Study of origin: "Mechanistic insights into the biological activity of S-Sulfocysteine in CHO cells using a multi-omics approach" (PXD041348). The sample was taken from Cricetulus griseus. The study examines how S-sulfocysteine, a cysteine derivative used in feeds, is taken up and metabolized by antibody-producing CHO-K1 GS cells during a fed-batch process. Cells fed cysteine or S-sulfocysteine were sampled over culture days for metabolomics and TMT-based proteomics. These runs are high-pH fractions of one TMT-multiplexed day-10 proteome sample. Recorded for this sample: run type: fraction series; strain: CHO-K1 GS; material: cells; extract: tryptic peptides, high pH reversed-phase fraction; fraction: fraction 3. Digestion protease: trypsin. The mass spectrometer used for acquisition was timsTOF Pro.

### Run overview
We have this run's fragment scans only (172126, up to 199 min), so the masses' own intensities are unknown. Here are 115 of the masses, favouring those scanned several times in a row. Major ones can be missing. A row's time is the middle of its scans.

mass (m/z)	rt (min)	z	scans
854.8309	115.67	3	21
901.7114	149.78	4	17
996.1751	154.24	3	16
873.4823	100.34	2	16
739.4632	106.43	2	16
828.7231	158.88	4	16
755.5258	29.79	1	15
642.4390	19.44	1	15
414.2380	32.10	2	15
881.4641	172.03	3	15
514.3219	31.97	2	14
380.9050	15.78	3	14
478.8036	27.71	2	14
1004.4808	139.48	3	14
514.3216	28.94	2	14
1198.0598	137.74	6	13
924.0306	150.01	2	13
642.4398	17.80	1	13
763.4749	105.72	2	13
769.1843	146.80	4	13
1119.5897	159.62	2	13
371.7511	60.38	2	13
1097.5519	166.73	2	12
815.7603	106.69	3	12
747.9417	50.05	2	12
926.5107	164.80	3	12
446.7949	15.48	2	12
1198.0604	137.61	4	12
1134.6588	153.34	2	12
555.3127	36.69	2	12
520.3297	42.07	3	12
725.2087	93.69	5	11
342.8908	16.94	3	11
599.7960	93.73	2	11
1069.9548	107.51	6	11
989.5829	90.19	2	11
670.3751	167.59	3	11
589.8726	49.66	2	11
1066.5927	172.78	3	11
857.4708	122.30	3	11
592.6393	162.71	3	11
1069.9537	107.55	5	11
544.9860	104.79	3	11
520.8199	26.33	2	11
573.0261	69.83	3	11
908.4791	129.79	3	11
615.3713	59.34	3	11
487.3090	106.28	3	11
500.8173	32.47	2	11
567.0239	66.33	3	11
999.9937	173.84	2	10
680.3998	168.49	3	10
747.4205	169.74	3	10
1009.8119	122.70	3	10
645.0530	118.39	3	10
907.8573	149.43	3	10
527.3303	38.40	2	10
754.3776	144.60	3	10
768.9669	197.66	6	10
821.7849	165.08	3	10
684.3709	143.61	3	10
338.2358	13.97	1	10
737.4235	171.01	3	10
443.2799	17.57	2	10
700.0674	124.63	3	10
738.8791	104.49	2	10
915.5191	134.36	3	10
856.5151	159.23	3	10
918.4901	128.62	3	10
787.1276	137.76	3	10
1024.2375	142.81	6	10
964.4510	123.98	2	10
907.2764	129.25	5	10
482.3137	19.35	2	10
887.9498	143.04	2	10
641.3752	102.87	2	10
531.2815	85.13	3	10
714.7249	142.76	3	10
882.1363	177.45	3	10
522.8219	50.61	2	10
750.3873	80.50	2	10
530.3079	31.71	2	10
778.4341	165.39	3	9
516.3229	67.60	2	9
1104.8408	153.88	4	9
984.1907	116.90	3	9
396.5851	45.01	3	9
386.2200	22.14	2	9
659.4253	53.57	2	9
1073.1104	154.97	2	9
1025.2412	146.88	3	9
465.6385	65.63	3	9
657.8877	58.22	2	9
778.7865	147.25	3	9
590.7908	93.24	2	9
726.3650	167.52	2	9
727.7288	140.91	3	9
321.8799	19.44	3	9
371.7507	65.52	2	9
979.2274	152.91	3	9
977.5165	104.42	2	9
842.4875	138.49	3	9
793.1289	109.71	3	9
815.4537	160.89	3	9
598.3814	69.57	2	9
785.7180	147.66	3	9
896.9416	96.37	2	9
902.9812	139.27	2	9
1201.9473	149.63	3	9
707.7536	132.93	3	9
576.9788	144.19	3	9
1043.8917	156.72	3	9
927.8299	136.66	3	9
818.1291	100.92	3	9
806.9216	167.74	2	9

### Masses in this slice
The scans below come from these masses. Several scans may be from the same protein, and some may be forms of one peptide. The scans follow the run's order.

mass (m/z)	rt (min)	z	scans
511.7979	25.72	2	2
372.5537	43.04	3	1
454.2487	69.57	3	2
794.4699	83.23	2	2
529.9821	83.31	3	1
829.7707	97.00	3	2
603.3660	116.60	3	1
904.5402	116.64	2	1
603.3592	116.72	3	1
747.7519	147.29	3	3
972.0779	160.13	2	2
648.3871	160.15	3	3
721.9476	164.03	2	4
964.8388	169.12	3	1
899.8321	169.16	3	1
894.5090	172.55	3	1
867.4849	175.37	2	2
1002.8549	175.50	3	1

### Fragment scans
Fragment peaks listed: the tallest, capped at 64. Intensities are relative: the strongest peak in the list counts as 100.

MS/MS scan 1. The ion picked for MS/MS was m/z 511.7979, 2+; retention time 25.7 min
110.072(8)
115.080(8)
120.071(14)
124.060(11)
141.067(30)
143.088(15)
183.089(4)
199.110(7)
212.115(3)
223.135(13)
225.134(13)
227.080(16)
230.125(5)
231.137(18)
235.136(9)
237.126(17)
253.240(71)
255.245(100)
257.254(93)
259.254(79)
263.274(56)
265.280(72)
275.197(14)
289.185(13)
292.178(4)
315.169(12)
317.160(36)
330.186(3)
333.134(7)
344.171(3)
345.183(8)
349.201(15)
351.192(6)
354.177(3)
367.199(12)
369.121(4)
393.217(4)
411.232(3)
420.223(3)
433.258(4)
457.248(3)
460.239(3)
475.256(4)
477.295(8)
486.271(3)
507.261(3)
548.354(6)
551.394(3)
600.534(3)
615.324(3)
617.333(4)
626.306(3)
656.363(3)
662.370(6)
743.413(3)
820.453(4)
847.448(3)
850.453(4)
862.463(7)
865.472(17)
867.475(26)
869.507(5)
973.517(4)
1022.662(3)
Top candidate: (tmtpro)-TAANSVR
Posterior probability: 90%
Explained peaks: {"y4": 475.256, "y6 +AA": 617.333, "b2 +(tmtpro)-TA": 477.295, "b4 +AN": 662.370, "y4-H2O": 457.248}

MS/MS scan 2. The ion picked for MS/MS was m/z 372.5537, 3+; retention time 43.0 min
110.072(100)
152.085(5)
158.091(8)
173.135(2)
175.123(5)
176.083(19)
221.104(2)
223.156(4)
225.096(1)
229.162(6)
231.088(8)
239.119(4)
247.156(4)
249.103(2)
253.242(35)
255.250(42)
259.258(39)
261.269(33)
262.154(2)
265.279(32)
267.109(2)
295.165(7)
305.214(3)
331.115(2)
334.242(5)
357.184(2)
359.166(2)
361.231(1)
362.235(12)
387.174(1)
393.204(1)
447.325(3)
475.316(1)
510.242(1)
Top candidate: (tmtpro)-GLLEHSR
Posterior probability: 80%
Explained peaks: {"y2 +SR": 262.154, "b1 +(tmtpro)-G": 362.235, "b2 +L": 475.316, "y1-NH3": 158.091, "y4-H2O": 510.242, "a1": 334.242, "a2": 447.325, "Imm-H": 110.072, "cleaved tag": 305.214}

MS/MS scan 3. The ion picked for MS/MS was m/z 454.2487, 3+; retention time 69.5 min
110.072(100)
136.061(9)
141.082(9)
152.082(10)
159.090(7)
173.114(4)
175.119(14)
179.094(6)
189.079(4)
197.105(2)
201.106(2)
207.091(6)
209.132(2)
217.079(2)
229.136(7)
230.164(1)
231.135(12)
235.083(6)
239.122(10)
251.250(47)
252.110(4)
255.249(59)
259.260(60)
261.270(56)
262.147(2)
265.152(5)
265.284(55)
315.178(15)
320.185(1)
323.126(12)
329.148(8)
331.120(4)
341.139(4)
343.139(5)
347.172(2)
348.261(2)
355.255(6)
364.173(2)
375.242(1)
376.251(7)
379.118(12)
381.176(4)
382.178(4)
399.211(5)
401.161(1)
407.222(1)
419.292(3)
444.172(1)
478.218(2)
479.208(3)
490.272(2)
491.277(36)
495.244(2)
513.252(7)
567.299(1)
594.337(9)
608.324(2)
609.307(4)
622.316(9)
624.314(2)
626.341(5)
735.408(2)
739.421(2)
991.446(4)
Top candidate: (tmtpro)-ADMLLNHSR
Posterior probability: 99%
Explained peaks: {"y1 +R": 175.119, "y2 +S": 262.147, "y3 +H": 399.211, "y4 +N": 513.252, "y5 +L": 626.341, "y6 +L": 739.421, "b1 +(tmtpro)-A": 376.251, "b2 +D": 491.277, "b3 +M": 622.316, "b4 +L": 735.408, "y3-NH3": 382.178, "y4-H2O": 495.244, "y5-H2O": 608.324, "y5-NH3": 609.307, "a1": 348.261, "Imm-H": 110.072}

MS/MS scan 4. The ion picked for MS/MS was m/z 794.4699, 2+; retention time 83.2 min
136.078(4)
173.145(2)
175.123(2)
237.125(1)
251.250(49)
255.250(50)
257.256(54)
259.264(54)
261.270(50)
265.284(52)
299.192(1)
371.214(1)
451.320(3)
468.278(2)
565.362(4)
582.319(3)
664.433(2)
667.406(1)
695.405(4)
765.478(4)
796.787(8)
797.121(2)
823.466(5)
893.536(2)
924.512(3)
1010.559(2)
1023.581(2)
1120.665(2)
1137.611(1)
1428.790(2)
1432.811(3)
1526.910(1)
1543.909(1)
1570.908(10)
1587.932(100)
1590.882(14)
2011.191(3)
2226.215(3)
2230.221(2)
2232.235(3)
Top candidate: (tmtpro)-YNLQTVNK(tmtpro)
Posterior probability: 90%
Explained peaks: {"y1 +K(tmtpro)": 451.320, "y2 +N": 565.362, "y3 +V": 664.433, "y4 +T": 765.478, "y5 +Q": 893.536, "y7 +NL": 1120.665, "b1 +(tmtpro)-Y": 468.278, "b2 +N": 582.319, "b3 +L": 695.405, "b4 +Q": 823.466, "b5 +T": 924.512, "b6 +V": 1023.581, "b7 +N": 1137.611, "a3": 667.406, "precursor": 1587.932, "Imm-Y": 136.078}

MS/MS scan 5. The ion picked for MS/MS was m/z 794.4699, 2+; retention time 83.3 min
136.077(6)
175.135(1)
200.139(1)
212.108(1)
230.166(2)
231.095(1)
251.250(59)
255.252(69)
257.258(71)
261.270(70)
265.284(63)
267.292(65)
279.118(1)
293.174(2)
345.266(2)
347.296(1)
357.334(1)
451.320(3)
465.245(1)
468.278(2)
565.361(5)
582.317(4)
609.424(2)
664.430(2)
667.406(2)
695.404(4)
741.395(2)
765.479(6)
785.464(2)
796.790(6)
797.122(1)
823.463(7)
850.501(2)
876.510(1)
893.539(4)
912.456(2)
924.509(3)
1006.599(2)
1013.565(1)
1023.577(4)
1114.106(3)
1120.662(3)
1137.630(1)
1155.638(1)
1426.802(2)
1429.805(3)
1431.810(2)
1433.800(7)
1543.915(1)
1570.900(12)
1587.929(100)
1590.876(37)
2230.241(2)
The same precursor as scan 4 and at about the same time. The peaks in common include scan 4's b6, b7, y1, y2, y3, y4, y5 and y7.
Top candidate: (tmtpro)-YNLQTVNK(tmtpro)
Posterior probability: 90%
Explained peaks: {"y1 +K(tmtpro)": 451.320, "y2 +N": 565.361, "y3 +V": 664.430, "y4 +T": 765.479, "y5 +Q": 893.539, "y7 +NL": 1120.662, "b1 +(tmtpro)-Y": 468.278, "b2 +N": 582.317, "b3 +L": 695.404, "b4 +Q": 823.463, "b5 +T": 924.509, "b6 +V": 1023.577, "b7 +N": 1137.630, "y5-NH3": 876.510, "a3": 667.406, "precursor-H2O++": 785.464, "precursor": 1587.929, "Imm-Y": 136.077}

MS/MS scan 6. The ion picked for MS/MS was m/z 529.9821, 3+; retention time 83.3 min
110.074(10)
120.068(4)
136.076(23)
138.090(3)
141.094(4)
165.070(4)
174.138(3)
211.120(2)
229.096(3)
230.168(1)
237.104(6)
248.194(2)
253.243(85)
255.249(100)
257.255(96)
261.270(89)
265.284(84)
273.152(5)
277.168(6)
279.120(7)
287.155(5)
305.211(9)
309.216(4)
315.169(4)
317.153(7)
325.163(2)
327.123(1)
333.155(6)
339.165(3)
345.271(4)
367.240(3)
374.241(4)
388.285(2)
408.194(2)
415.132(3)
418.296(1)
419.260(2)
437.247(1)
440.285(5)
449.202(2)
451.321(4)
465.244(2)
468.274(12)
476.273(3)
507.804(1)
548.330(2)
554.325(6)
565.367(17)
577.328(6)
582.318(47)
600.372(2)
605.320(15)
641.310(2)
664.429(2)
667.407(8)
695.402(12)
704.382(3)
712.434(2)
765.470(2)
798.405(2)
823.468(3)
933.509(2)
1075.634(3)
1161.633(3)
Same neutral mass as scan 4, in a different charge state and at about the same time. Recurring here: scan 4's b1, b2, b3, b4, y1, y2, y3 and y4.
Top candidate: (tmtpro)-YNLQTVNK(tmtpro)
Posterior probability: 99%
Explained peaks: {"y1 +K(tmtpro)": 451.321, "y2 +N": 565.367, "y3 +V": 664.429, "y4 +T": 765.470, "b1 +(tmtpro)-Y": 468.274, "b2 +N": 582.318, "b3 +L": 695.402, "b4 +Q": 823.468, "y2-NH3": 548.330, "y4-H2O++": 374.241, "a1": 440.285, "a2": 554.325, "a3": 667.407, "Imm-Y": 136.076, "cleaved tag": 305.211}

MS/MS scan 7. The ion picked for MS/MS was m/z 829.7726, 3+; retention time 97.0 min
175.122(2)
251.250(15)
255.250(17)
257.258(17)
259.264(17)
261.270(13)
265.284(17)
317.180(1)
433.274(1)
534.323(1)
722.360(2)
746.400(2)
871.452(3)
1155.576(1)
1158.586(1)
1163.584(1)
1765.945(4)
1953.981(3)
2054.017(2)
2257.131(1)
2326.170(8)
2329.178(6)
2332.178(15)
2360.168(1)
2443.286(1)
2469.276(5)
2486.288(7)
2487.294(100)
Top candidate: (tmtpro)-QTPDLNEC(cam)AK(tmtpro)PWTYR
Posterior probability: 90%
Explained peaks: {"y1 +R": 175.122, "y5": 722.360, "y11++": 871.452, "y13 +PD": 1953.981, "b1 +(tmtpro)-Q": 433.274, "b2 +T": 534.323, "b4 +PD": 746.400, "b10": 1765.945, "precursor": 2487.294}

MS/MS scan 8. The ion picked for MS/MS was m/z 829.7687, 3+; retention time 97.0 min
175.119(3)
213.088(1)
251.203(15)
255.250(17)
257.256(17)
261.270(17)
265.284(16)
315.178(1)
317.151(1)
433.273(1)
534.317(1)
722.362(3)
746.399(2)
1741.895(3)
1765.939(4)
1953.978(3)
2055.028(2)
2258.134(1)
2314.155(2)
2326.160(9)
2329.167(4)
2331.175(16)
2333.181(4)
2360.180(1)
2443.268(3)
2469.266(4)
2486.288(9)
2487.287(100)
Same precursor as scan 7 and at about the same time. Shared peaks include that scan's b1, b2, b4, b10, y1, y5 and y13.
Top candidate: (tmtpro)-QTPDLNEC(cam)AK(tmtpro)PWTYR
Posterior probability: 90%
Explained peaks: {"y1 +R": 175.119, "y5": 722.362, "y11": 1741.895, "y13 +PD": 1953.978, "y14 +T": 2055.028, "b1 +(tmtpro)-Q": 433.273, "b2 +T": 534.317, "b4 +PD": 746.399, "b10": 1765.939, "precursor": 2487.287}

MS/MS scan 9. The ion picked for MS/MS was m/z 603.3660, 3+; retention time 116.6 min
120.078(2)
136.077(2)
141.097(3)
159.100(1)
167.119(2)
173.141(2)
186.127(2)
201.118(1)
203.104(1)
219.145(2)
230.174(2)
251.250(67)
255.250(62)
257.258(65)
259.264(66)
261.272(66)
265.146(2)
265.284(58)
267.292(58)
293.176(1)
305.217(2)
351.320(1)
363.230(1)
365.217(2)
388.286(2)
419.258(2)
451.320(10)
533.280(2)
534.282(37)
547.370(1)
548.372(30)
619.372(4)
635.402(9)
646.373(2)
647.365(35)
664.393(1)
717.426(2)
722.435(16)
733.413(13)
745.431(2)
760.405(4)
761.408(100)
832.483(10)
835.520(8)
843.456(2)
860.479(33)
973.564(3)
Top candidate: (tmtpro)-GGDLNVILSSPK(tmtpro)
Posterior probability: 99%
Explained peaks: {"y1 +K(tmtpro)": 451.320, "y2 +P": 548.372, "y3 +S": 635.402, "y4 +S": 722.435, "y5 +L": 835.520, "b2 +(tmtpro)-GG": 419.258, "b3 +D": 534.282, "b4 +L": 647.365, "b5 +N": 761.408, "b6 +V": 860.479, "b7 +I": 973.564, "b6-NH3": 843.456, "a4": 619.372, "a5": 733.413, "a6": 832.483}

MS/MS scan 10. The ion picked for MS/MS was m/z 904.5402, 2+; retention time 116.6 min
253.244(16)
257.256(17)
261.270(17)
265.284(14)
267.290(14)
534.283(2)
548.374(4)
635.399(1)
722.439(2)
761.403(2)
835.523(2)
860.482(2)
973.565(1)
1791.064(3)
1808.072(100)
Same neutral mass as scan 9, at another charge and at about the same time. Recurring here: that scan's b3, b6, b7, y2, y4 and y5.
Top candidate: (tmtpro)-GGDLNVILSSPK(tmtpro)
Posterior probability: 90%
Explained peaks: {"y2 +PK(tmtpro)": 548.374, "y4 +SS": 722.439, "y5 +L": 835.523, "b3 +(tmtpro)-GGD": 534.283, "b6 +LNV": 860.482, "b7 +I": 973.565, "precursor": 1808.072}

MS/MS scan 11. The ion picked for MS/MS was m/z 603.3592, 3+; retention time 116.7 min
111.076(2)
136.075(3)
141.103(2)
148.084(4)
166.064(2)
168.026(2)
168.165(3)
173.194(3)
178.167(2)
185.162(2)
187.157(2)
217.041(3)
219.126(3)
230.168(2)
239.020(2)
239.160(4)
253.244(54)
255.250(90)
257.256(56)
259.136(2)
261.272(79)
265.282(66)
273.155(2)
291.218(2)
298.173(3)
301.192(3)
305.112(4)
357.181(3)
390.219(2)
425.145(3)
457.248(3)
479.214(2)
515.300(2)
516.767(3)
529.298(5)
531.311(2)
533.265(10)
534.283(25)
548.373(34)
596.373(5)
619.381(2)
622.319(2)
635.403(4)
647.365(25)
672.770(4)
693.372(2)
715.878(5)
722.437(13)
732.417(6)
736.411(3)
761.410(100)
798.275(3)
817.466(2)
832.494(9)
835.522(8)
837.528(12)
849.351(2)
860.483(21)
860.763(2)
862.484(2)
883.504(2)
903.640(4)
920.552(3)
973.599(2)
The same neutral mass as scan 10, in a different charge state and at about the same time. Recurring here: that scan's b3, b6, y2, y4 and y5.
Top candidate: (tmtpro)-GGDLNVILSSPK(tmtpro)
Posterior probability: 90%
Explained peaks: {"y2 +PK(tmtpro)": 548.373, "y3 +S": 635.403, "y4 +S": 722.437, "y5 +L": 835.522, "b3 +(tmtpro)-GGD": 534.283, "b4 +L": 647.365, "b5 +N": 761.410, "b6 +V": 860.483}

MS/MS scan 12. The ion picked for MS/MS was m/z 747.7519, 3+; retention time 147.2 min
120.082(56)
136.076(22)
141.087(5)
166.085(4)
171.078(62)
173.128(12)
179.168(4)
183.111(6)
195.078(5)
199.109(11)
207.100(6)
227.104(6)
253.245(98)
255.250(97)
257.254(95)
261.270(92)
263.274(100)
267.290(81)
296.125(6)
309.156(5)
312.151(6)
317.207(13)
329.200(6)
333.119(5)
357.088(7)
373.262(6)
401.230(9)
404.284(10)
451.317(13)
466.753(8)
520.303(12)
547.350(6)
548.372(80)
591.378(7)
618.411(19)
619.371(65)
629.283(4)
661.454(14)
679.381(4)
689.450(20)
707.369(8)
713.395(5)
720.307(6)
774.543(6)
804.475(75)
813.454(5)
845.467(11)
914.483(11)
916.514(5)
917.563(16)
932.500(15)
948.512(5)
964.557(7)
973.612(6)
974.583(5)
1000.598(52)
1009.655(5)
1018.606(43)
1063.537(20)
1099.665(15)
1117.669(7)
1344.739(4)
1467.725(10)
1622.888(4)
Top candidate: (tmtpro)-SQVPESMFQEILPK(tmtpro)
Posterior probability: 99%
Explained peaks: {"y1 +K(tmtpro)": 451.317, "y2 +P": 548.372, "y3 +L": 661.454, "y4 +I": 774.543, "y11": 1622.888, "b2 +(tmtpro)-SQ": 520.303, "b3 +V": 619.371, "b5 +PE": 845.467, "b6 +S": 932.500, "b7 +M": 1063.537, "b10 +FQE": 1467.725, "b6-H2O": 914.483, "a3": 591.378, "Imm-F": 120.082}

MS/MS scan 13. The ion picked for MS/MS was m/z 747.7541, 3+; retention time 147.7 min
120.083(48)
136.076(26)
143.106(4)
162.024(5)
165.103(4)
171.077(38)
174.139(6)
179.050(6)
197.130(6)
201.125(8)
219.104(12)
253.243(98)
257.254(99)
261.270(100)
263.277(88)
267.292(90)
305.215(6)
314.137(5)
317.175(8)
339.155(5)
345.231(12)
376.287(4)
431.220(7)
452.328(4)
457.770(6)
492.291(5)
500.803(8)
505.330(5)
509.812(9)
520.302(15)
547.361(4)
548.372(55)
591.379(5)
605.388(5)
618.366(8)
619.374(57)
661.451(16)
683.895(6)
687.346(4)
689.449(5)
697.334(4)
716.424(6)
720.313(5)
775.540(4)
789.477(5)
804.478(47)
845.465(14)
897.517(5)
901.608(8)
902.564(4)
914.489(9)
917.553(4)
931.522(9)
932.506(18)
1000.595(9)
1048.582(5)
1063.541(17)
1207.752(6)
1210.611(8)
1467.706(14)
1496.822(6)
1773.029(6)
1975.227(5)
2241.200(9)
Same precursor as scan 12 and at about the same time. The peaks in common include that scan's b2, b3, b5, b6, b7, b10, y2 and y3.
Top candidate: (tmtpro)-SQVPESMFQEILPK(tmtpro)
Posterior probability: 99%
Explained peaks: {"y2 +PK(tmtpro)": 548.372, "y3 +L": 661.451, "b2 +(tmtpro)-SQ": 520.302, "b3 +V": 619.374, "b4 +P": 716.424, "b5 +E": 845.465, "b6 +S": 932.506, "b7 +M": 1063.541, "b8 +F": 1210.611, "b10 +QE": 1467.706, "b6-H2O": 914.489, "a3": 591.379, "Imm-F": 120.083, "cleaved tag": 305.215}

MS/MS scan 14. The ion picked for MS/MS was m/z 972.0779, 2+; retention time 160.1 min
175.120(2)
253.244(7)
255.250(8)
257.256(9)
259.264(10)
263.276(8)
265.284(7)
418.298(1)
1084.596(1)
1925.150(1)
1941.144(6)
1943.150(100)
Top candidate: (tmtpro)-LLGASLPLLSEEQLR
Posterior probability: 60%
Explained peaks: {"y1 +R": 175.120, "y9": 1084.596, "b1 +(tmtpro)-L": 418.298, "precursor": 1943.150}

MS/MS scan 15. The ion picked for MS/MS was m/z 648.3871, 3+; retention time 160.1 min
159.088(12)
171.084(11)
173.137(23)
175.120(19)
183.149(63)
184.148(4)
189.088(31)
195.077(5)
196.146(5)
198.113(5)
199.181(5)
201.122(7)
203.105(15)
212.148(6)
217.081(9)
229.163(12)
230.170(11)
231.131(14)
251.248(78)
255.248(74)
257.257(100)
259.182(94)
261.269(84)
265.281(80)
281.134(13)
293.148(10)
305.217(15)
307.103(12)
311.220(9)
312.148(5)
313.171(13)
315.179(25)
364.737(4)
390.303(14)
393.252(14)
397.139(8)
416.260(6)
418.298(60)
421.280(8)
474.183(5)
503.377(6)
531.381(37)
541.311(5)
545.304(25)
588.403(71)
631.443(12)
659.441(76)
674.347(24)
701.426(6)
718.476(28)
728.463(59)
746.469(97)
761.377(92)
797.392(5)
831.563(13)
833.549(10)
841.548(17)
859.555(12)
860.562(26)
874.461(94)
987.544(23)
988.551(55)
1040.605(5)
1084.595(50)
Top candidate: (tmtpro)-LLGASLPLLSEEQLR
Posterior probability: 99%
Explained peaks: {"y1 +R": 175.120, "y3 +QL": 416.260, "y4 +E": 545.304, "y5 +E": 674.347, "y6 +S": 761.377, "y7 +L": 874.461, "y8 +L": 987.544, "y9 +P": 1084.595, "b1 +(tmtpro)-L": 418.298, "b2 +L": 531.381, "b3 +G": 588.403, "b4 +A": 659.441, "b5 +S": 746.469, "b6 +L": 859.555, "b5-H2O": 728.463, "b6-H2O": 841.548, "a1": 390.303, "a4": 631.443, "a5": 718.476, "a6": 831.563, "int SE-CO": 189.088, "int SL": 201.122, "int SE": 217.081, "int SEEQ": 474.183}

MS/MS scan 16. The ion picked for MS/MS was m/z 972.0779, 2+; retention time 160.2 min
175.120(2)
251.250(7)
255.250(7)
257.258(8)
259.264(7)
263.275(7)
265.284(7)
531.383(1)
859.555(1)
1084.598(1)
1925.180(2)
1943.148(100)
Same neutral mass as scan 15, in a different charge state and at about the same time. Recurring here: scan 15's b2, b6, y1 and y9.
Top candidate: (tmtpro)-LLGASLPLLSEEQLR
Posterior probability: 60%
Explained peaks: {"y1 +R": 175.120, "y9": 1084.598, "b2 +(tmtpro)-LL": 531.383, "b6": 859.555, "precursor": 1943.148}

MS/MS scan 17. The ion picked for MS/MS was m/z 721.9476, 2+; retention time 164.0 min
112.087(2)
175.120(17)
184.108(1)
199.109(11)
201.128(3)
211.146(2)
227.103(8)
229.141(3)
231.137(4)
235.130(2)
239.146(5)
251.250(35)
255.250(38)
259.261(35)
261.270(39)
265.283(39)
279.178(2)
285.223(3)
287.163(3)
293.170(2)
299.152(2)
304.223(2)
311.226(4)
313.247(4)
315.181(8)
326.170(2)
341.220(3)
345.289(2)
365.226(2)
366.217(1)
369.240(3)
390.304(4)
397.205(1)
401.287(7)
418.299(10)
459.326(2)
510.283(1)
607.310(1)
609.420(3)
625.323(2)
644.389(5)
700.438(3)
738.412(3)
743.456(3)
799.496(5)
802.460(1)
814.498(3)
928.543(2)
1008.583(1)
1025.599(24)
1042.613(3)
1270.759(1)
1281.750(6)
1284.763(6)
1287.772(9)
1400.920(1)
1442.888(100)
Top candidate: (tmtpro)-LPEVALDLLR
Posterior probability: 99%
Explained peaks: {"y1 +R": 175.120, "y3 +LL": 401.287, "y6 +ALD": 700.438, "y7 +V": 799.496, "y8 +E": 928.543, "y9 +P": 1025.599, "b1 +(tmtpro)-L": 418.299, "b3 +PE": 644.389, "b4 +V": 743.456, "b5 +A": 814.498, "b7 +LD": 1042.613, "y9-NH3": 1008.583, "a1": 390.304, "precursor": 1442.888, "Imm-R-NH3": 112.087}

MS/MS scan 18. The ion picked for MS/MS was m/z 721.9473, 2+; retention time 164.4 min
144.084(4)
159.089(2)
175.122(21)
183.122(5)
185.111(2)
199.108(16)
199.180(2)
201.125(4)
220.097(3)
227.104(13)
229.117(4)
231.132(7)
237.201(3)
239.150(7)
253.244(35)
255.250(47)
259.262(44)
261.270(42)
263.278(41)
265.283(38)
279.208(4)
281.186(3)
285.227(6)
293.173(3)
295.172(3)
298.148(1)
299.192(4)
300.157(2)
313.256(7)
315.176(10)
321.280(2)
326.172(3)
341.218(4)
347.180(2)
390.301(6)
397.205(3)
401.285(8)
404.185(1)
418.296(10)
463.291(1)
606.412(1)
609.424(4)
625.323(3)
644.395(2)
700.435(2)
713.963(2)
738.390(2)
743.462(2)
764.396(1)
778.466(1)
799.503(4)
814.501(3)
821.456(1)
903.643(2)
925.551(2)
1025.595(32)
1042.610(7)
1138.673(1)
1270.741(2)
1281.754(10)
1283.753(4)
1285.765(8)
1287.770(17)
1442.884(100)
The same precursor as scan 17 and at about the same time. Shared peaks include scan 17's b4, b5, b7, y1, y3, y6, y7 and y9.
Top candidate: (tmtpro)-LPEVALDLLR
Posterior probability: 99%
Explained peaks: {"y1 +R": 175.122, "y3 +LL": 401.285, "y6 +ALD": 700.435, "y7 +V": 799.503, "y9 +PE": 1025.595, "b1 +(tmtpro)-L": 418.296, "b3 +PE": 644.395, "b4 +V": 743.462, "b5 +A": 814.501, "b7 +LD": 1042.610, "a1": 390.301, "precursor": 1442.884}

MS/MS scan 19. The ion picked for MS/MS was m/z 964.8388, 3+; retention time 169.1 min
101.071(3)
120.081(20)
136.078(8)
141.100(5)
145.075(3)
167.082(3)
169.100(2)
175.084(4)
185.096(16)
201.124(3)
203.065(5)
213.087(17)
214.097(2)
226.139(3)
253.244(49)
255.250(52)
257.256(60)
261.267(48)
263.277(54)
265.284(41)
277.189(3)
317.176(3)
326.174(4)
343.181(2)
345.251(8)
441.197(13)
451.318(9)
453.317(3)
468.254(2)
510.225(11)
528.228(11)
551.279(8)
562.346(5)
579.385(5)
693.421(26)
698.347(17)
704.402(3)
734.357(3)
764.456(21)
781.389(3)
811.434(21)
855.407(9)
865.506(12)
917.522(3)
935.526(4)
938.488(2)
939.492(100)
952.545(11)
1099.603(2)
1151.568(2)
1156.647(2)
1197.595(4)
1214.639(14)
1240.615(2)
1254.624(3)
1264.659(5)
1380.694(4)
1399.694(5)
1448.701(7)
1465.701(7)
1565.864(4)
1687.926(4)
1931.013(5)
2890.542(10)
Top candidate: (tmtpro)-DMFLQPDLDSLVDFSTANQK(tmtpro)
Posterior probability: 99%
Explained peaks: {"y1 +K(tmtpro)": 451.318, "y2 +Q": 579.385, "y3 +N": 693.421, "y4 +A": 764.456, "y5 +T": 865.506, "y6 +S": 952.545, "y7 +F": 1099.603, "y8 +D": 1214.639, "b2 +(tmtpro)-DM": 551.279, "b3 +F": 698.347, "b4 +L": 811.434, "b5 +Q": 939.492, "b7 +PD": 1151.568, "b8 +L": 1264.659, "y2-NH3": 562.346, "y6-NH3": 935.526, "y6-NH3++": 468.254, "y8-NH3": 1197.595, "b10-H2O": 1448.701, "int PDLD": 441.197, "int PDLDS": 528.228, "Imm-Q": 101.071, "Imm-F": 120.081}

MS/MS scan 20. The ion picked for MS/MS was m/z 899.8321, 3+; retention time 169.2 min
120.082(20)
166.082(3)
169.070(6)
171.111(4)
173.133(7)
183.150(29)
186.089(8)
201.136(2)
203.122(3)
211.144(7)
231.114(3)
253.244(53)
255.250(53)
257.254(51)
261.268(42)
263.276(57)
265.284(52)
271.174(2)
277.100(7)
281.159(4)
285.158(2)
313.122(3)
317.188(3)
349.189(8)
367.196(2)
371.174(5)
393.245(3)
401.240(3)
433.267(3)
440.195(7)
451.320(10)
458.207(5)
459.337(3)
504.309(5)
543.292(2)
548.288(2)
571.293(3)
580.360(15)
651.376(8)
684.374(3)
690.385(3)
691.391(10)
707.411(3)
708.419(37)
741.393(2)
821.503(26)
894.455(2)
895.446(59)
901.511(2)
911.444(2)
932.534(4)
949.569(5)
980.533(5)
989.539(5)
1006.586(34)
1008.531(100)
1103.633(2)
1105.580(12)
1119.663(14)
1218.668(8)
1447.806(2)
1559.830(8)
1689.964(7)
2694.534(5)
Top candidate: (tmtpro)-QAFEDIPLC(cam)SILGQIQEK(tmtpro)
Posterior probability: 99%
Explained peaks: {"y1 +K(tmtpro)": 451.320, "y2 +E": 580.360, "y3 +Q": 708.419, "y4 +I": 821.503, "y5 +Q": 949.569, "y6 +G": 1006.586, "y7 +L": 1119.663, "y12": 1689.964, "b1 +(tmtpro)-Q": 433.267, "b2 +A": 504.309, "b3 +F": 651.376, "b5 +ED": 895.446, "b6 +I": 1008.531, "b7 +P": 1105.580, "b8 +L": 1218.668, "y3-NH3": 691.391, "y5-NH3": 932.534, "a6": 980.533, "int LG": 171.111, "int IP-CO": 183.150, "int IP": 211.144, "int PLC(cam)": 371.174, "int PLC(cam)S": 458.207, "int PLC(cam)SI": 571.293, "int PLC(cam)SIL": 684.374, "Imm-F": 120.082}

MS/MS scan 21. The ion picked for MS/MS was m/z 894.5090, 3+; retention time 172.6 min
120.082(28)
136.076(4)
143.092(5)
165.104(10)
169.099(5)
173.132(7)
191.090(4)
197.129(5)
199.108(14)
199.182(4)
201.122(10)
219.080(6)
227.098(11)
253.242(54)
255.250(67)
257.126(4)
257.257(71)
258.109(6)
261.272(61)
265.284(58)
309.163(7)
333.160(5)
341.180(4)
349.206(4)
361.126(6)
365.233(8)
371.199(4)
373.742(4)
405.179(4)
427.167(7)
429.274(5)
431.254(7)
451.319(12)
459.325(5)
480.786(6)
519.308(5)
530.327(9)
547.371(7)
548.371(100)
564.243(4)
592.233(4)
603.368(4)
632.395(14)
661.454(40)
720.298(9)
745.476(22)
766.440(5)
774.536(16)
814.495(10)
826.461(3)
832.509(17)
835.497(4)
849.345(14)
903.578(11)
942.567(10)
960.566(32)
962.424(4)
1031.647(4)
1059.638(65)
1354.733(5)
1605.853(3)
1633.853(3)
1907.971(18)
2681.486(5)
Relative to scan 13, the neutral mass is about 440.26 Da heavier. Shared peaks include that scan's y2 and y3. Moved by the same mass: that scan's b2 to 960.566 (b6 here), b3 to 1059.638 (b7 here), b10 to 1907.971 (b14 here).
Top candidate: (tmtpro)-VDILSQVPESMFQEILPK(tmtpro)
Posterior probability: 99%
Explained peaks: {"y1 +K(tmtpro)": 451.319, "y2 +P": 548.371, "y3 +L": 661.454, "y4 +I": 774.536, "y5 +E": 903.578, "y6 +Q": 1031.647, "b2 +(tmtpro)-VD": 519.308, "b3 +I": 632.395, "b4 +L": 745.476, "b5 +S": 832.509, "b6 +Q": 960.566, "b7 +V": 1059.638, "b14": 1907.971, "y11-NH3": 1605.853, "b5-H2O": 814.495, "b12-NH3": 1633.853, "precursor": 2681.486, "int VP": 197.129, "int LS": 201.122, "int SM": 219.080, "int QE": 258.109, "int FQE": 405.179, "int PESMFQ": 720.298, "Imm-F": 120.082}

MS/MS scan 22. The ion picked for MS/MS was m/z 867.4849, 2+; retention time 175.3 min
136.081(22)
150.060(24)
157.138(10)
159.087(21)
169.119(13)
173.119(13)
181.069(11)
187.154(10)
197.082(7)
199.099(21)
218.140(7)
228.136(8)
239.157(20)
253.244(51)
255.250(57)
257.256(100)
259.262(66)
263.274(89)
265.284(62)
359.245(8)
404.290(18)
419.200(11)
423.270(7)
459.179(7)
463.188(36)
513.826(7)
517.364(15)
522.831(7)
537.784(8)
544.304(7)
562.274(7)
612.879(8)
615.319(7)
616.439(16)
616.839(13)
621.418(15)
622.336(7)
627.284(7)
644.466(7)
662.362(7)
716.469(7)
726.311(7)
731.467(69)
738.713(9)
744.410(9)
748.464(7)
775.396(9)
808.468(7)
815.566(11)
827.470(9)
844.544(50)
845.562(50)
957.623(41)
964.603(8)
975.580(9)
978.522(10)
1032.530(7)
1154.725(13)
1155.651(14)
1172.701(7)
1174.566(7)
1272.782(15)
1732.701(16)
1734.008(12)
Top candidate: (tmtpro)-VLVDILSQVPESM
Posterior probability: 99%
Explained peaks: {"y1 +M": 150.060, "y4 +PES": 463.188, "b1 +(tmtpro)-V": 404.290, "b2 +L": 517.364, "b3 +V": 616.439, "b4 +D": 731.467, "b5 +I": 844.544, "b6 +L": 957.623, "b8 +SQ": 1172.701, "b8-H2O": 1154.725}

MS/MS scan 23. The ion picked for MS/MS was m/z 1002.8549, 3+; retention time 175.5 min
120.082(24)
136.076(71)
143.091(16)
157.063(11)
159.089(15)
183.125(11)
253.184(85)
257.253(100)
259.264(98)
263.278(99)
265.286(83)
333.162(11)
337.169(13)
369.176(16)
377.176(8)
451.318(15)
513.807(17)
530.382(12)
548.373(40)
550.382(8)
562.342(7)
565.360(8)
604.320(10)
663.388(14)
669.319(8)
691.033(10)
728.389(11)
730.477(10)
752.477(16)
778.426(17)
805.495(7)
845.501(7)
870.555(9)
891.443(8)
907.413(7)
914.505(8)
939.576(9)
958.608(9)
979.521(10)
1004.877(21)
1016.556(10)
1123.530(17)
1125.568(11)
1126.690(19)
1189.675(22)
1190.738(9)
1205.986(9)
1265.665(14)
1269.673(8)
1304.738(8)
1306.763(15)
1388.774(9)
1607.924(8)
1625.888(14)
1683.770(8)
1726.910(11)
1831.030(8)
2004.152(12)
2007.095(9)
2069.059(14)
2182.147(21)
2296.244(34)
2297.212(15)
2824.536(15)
Top candidate: (tmtpro)-IIPEISSYVSTFLEGC(cam)QDDPK(tmtpro)
Posterior probability: 90%
Explained peaks: {"y1 +K(tmtpro)": 451.318, "y2 +P": 548.373, "y3 +D": 663.388, "y4 +D": 778.426, "y7 +GC(cam)Q": 1123.530, "y17++": 1125.568, "b5": 870.555, "b9": 1306.763, "y12-NH3": 1683.770, "y13-H2O++": 891.443, "b6-H2O": 939.576, "b8-H2O": 1189.675, "Imm-F": 120.082, "Imm-Y": 136.076}

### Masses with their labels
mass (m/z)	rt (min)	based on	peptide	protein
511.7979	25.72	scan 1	(tmtpro)-TAANSVR	Mybbp1a
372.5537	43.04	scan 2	(tmtpro)-GLLEHSR (uncertain)	Mybbp1a, if the peptide is right
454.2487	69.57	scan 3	(tmtpro)-ADMLLNHSR	Mybbp1a
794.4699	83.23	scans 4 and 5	(tmtpro)-YNLQTVNK(tmtpro)	Mybbp1a
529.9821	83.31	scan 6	(tmtpro)-YNLQTVNK(tmtpro)	Mybbp1a
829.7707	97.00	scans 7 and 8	(tmtpro)-QTPDLNEC(cam)AK(tmtpro)PWTYR	Mybbp1a
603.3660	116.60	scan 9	(tmtpro)-GGDLNVILSSPK(tmtpro)	Mybbp1a
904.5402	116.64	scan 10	(tmtpro)-GGDLNVILSSPK(tmtpro)	Mybbp1a
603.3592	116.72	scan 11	(tmtpro)-GGDLNVILSSPK(tmtpro)	Mybbp1a
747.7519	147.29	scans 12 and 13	(tmtpro)-SQVPESMFQEILPK(tmtpro)	Mybbp1a
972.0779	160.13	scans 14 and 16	(tmtpro)-LLGASLPLLSEEQLR (uncertain)	Mybbp1a, if the peptide is right
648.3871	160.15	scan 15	(tmtpro)-LLGASLPLLSEEQLR	Mybbp1a
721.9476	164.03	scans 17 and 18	(tmtpro)-LPEVALDLLR	Mybbp1a
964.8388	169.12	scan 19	(tmtpro)-DMFLQPDLDSLVDFSTANQK(tmtpro)	Mybbp1a
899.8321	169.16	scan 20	(tmtpro)-QAFEDIPLC(cam)SILGQIQEK(tmtpro)	Mybbp1a
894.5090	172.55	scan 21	(tmtpro)-VDILSQVPESMFQEILPK(tmtpro)	Mybbp1a
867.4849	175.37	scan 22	(tmtpro)-VLVDILSQVPESM	Mybbp1a
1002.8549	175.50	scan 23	(tmtpro)-IIPEISSYVSTFLEGC(cam)QDDPK(tmtpro)	Mybbp1a

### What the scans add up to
- Scans 1, 3, 4, 5, 6, 7, 8, 9, 10, 11, 12, 13, 15, 17, 18, 19, 20, 21, 22 and 23: 13 peptides of Myb-binding protein 1A isoform X3 (Mybbp1a, A0A9J7GDD4). These scans cover residues 99-124, 178-197, 201-212, 252-258, 263-272, 307-321, 347-367, 411-430, 529-543 and 548-556 of its 1347 residues. Scans 2, 14 and 16 may belong here too.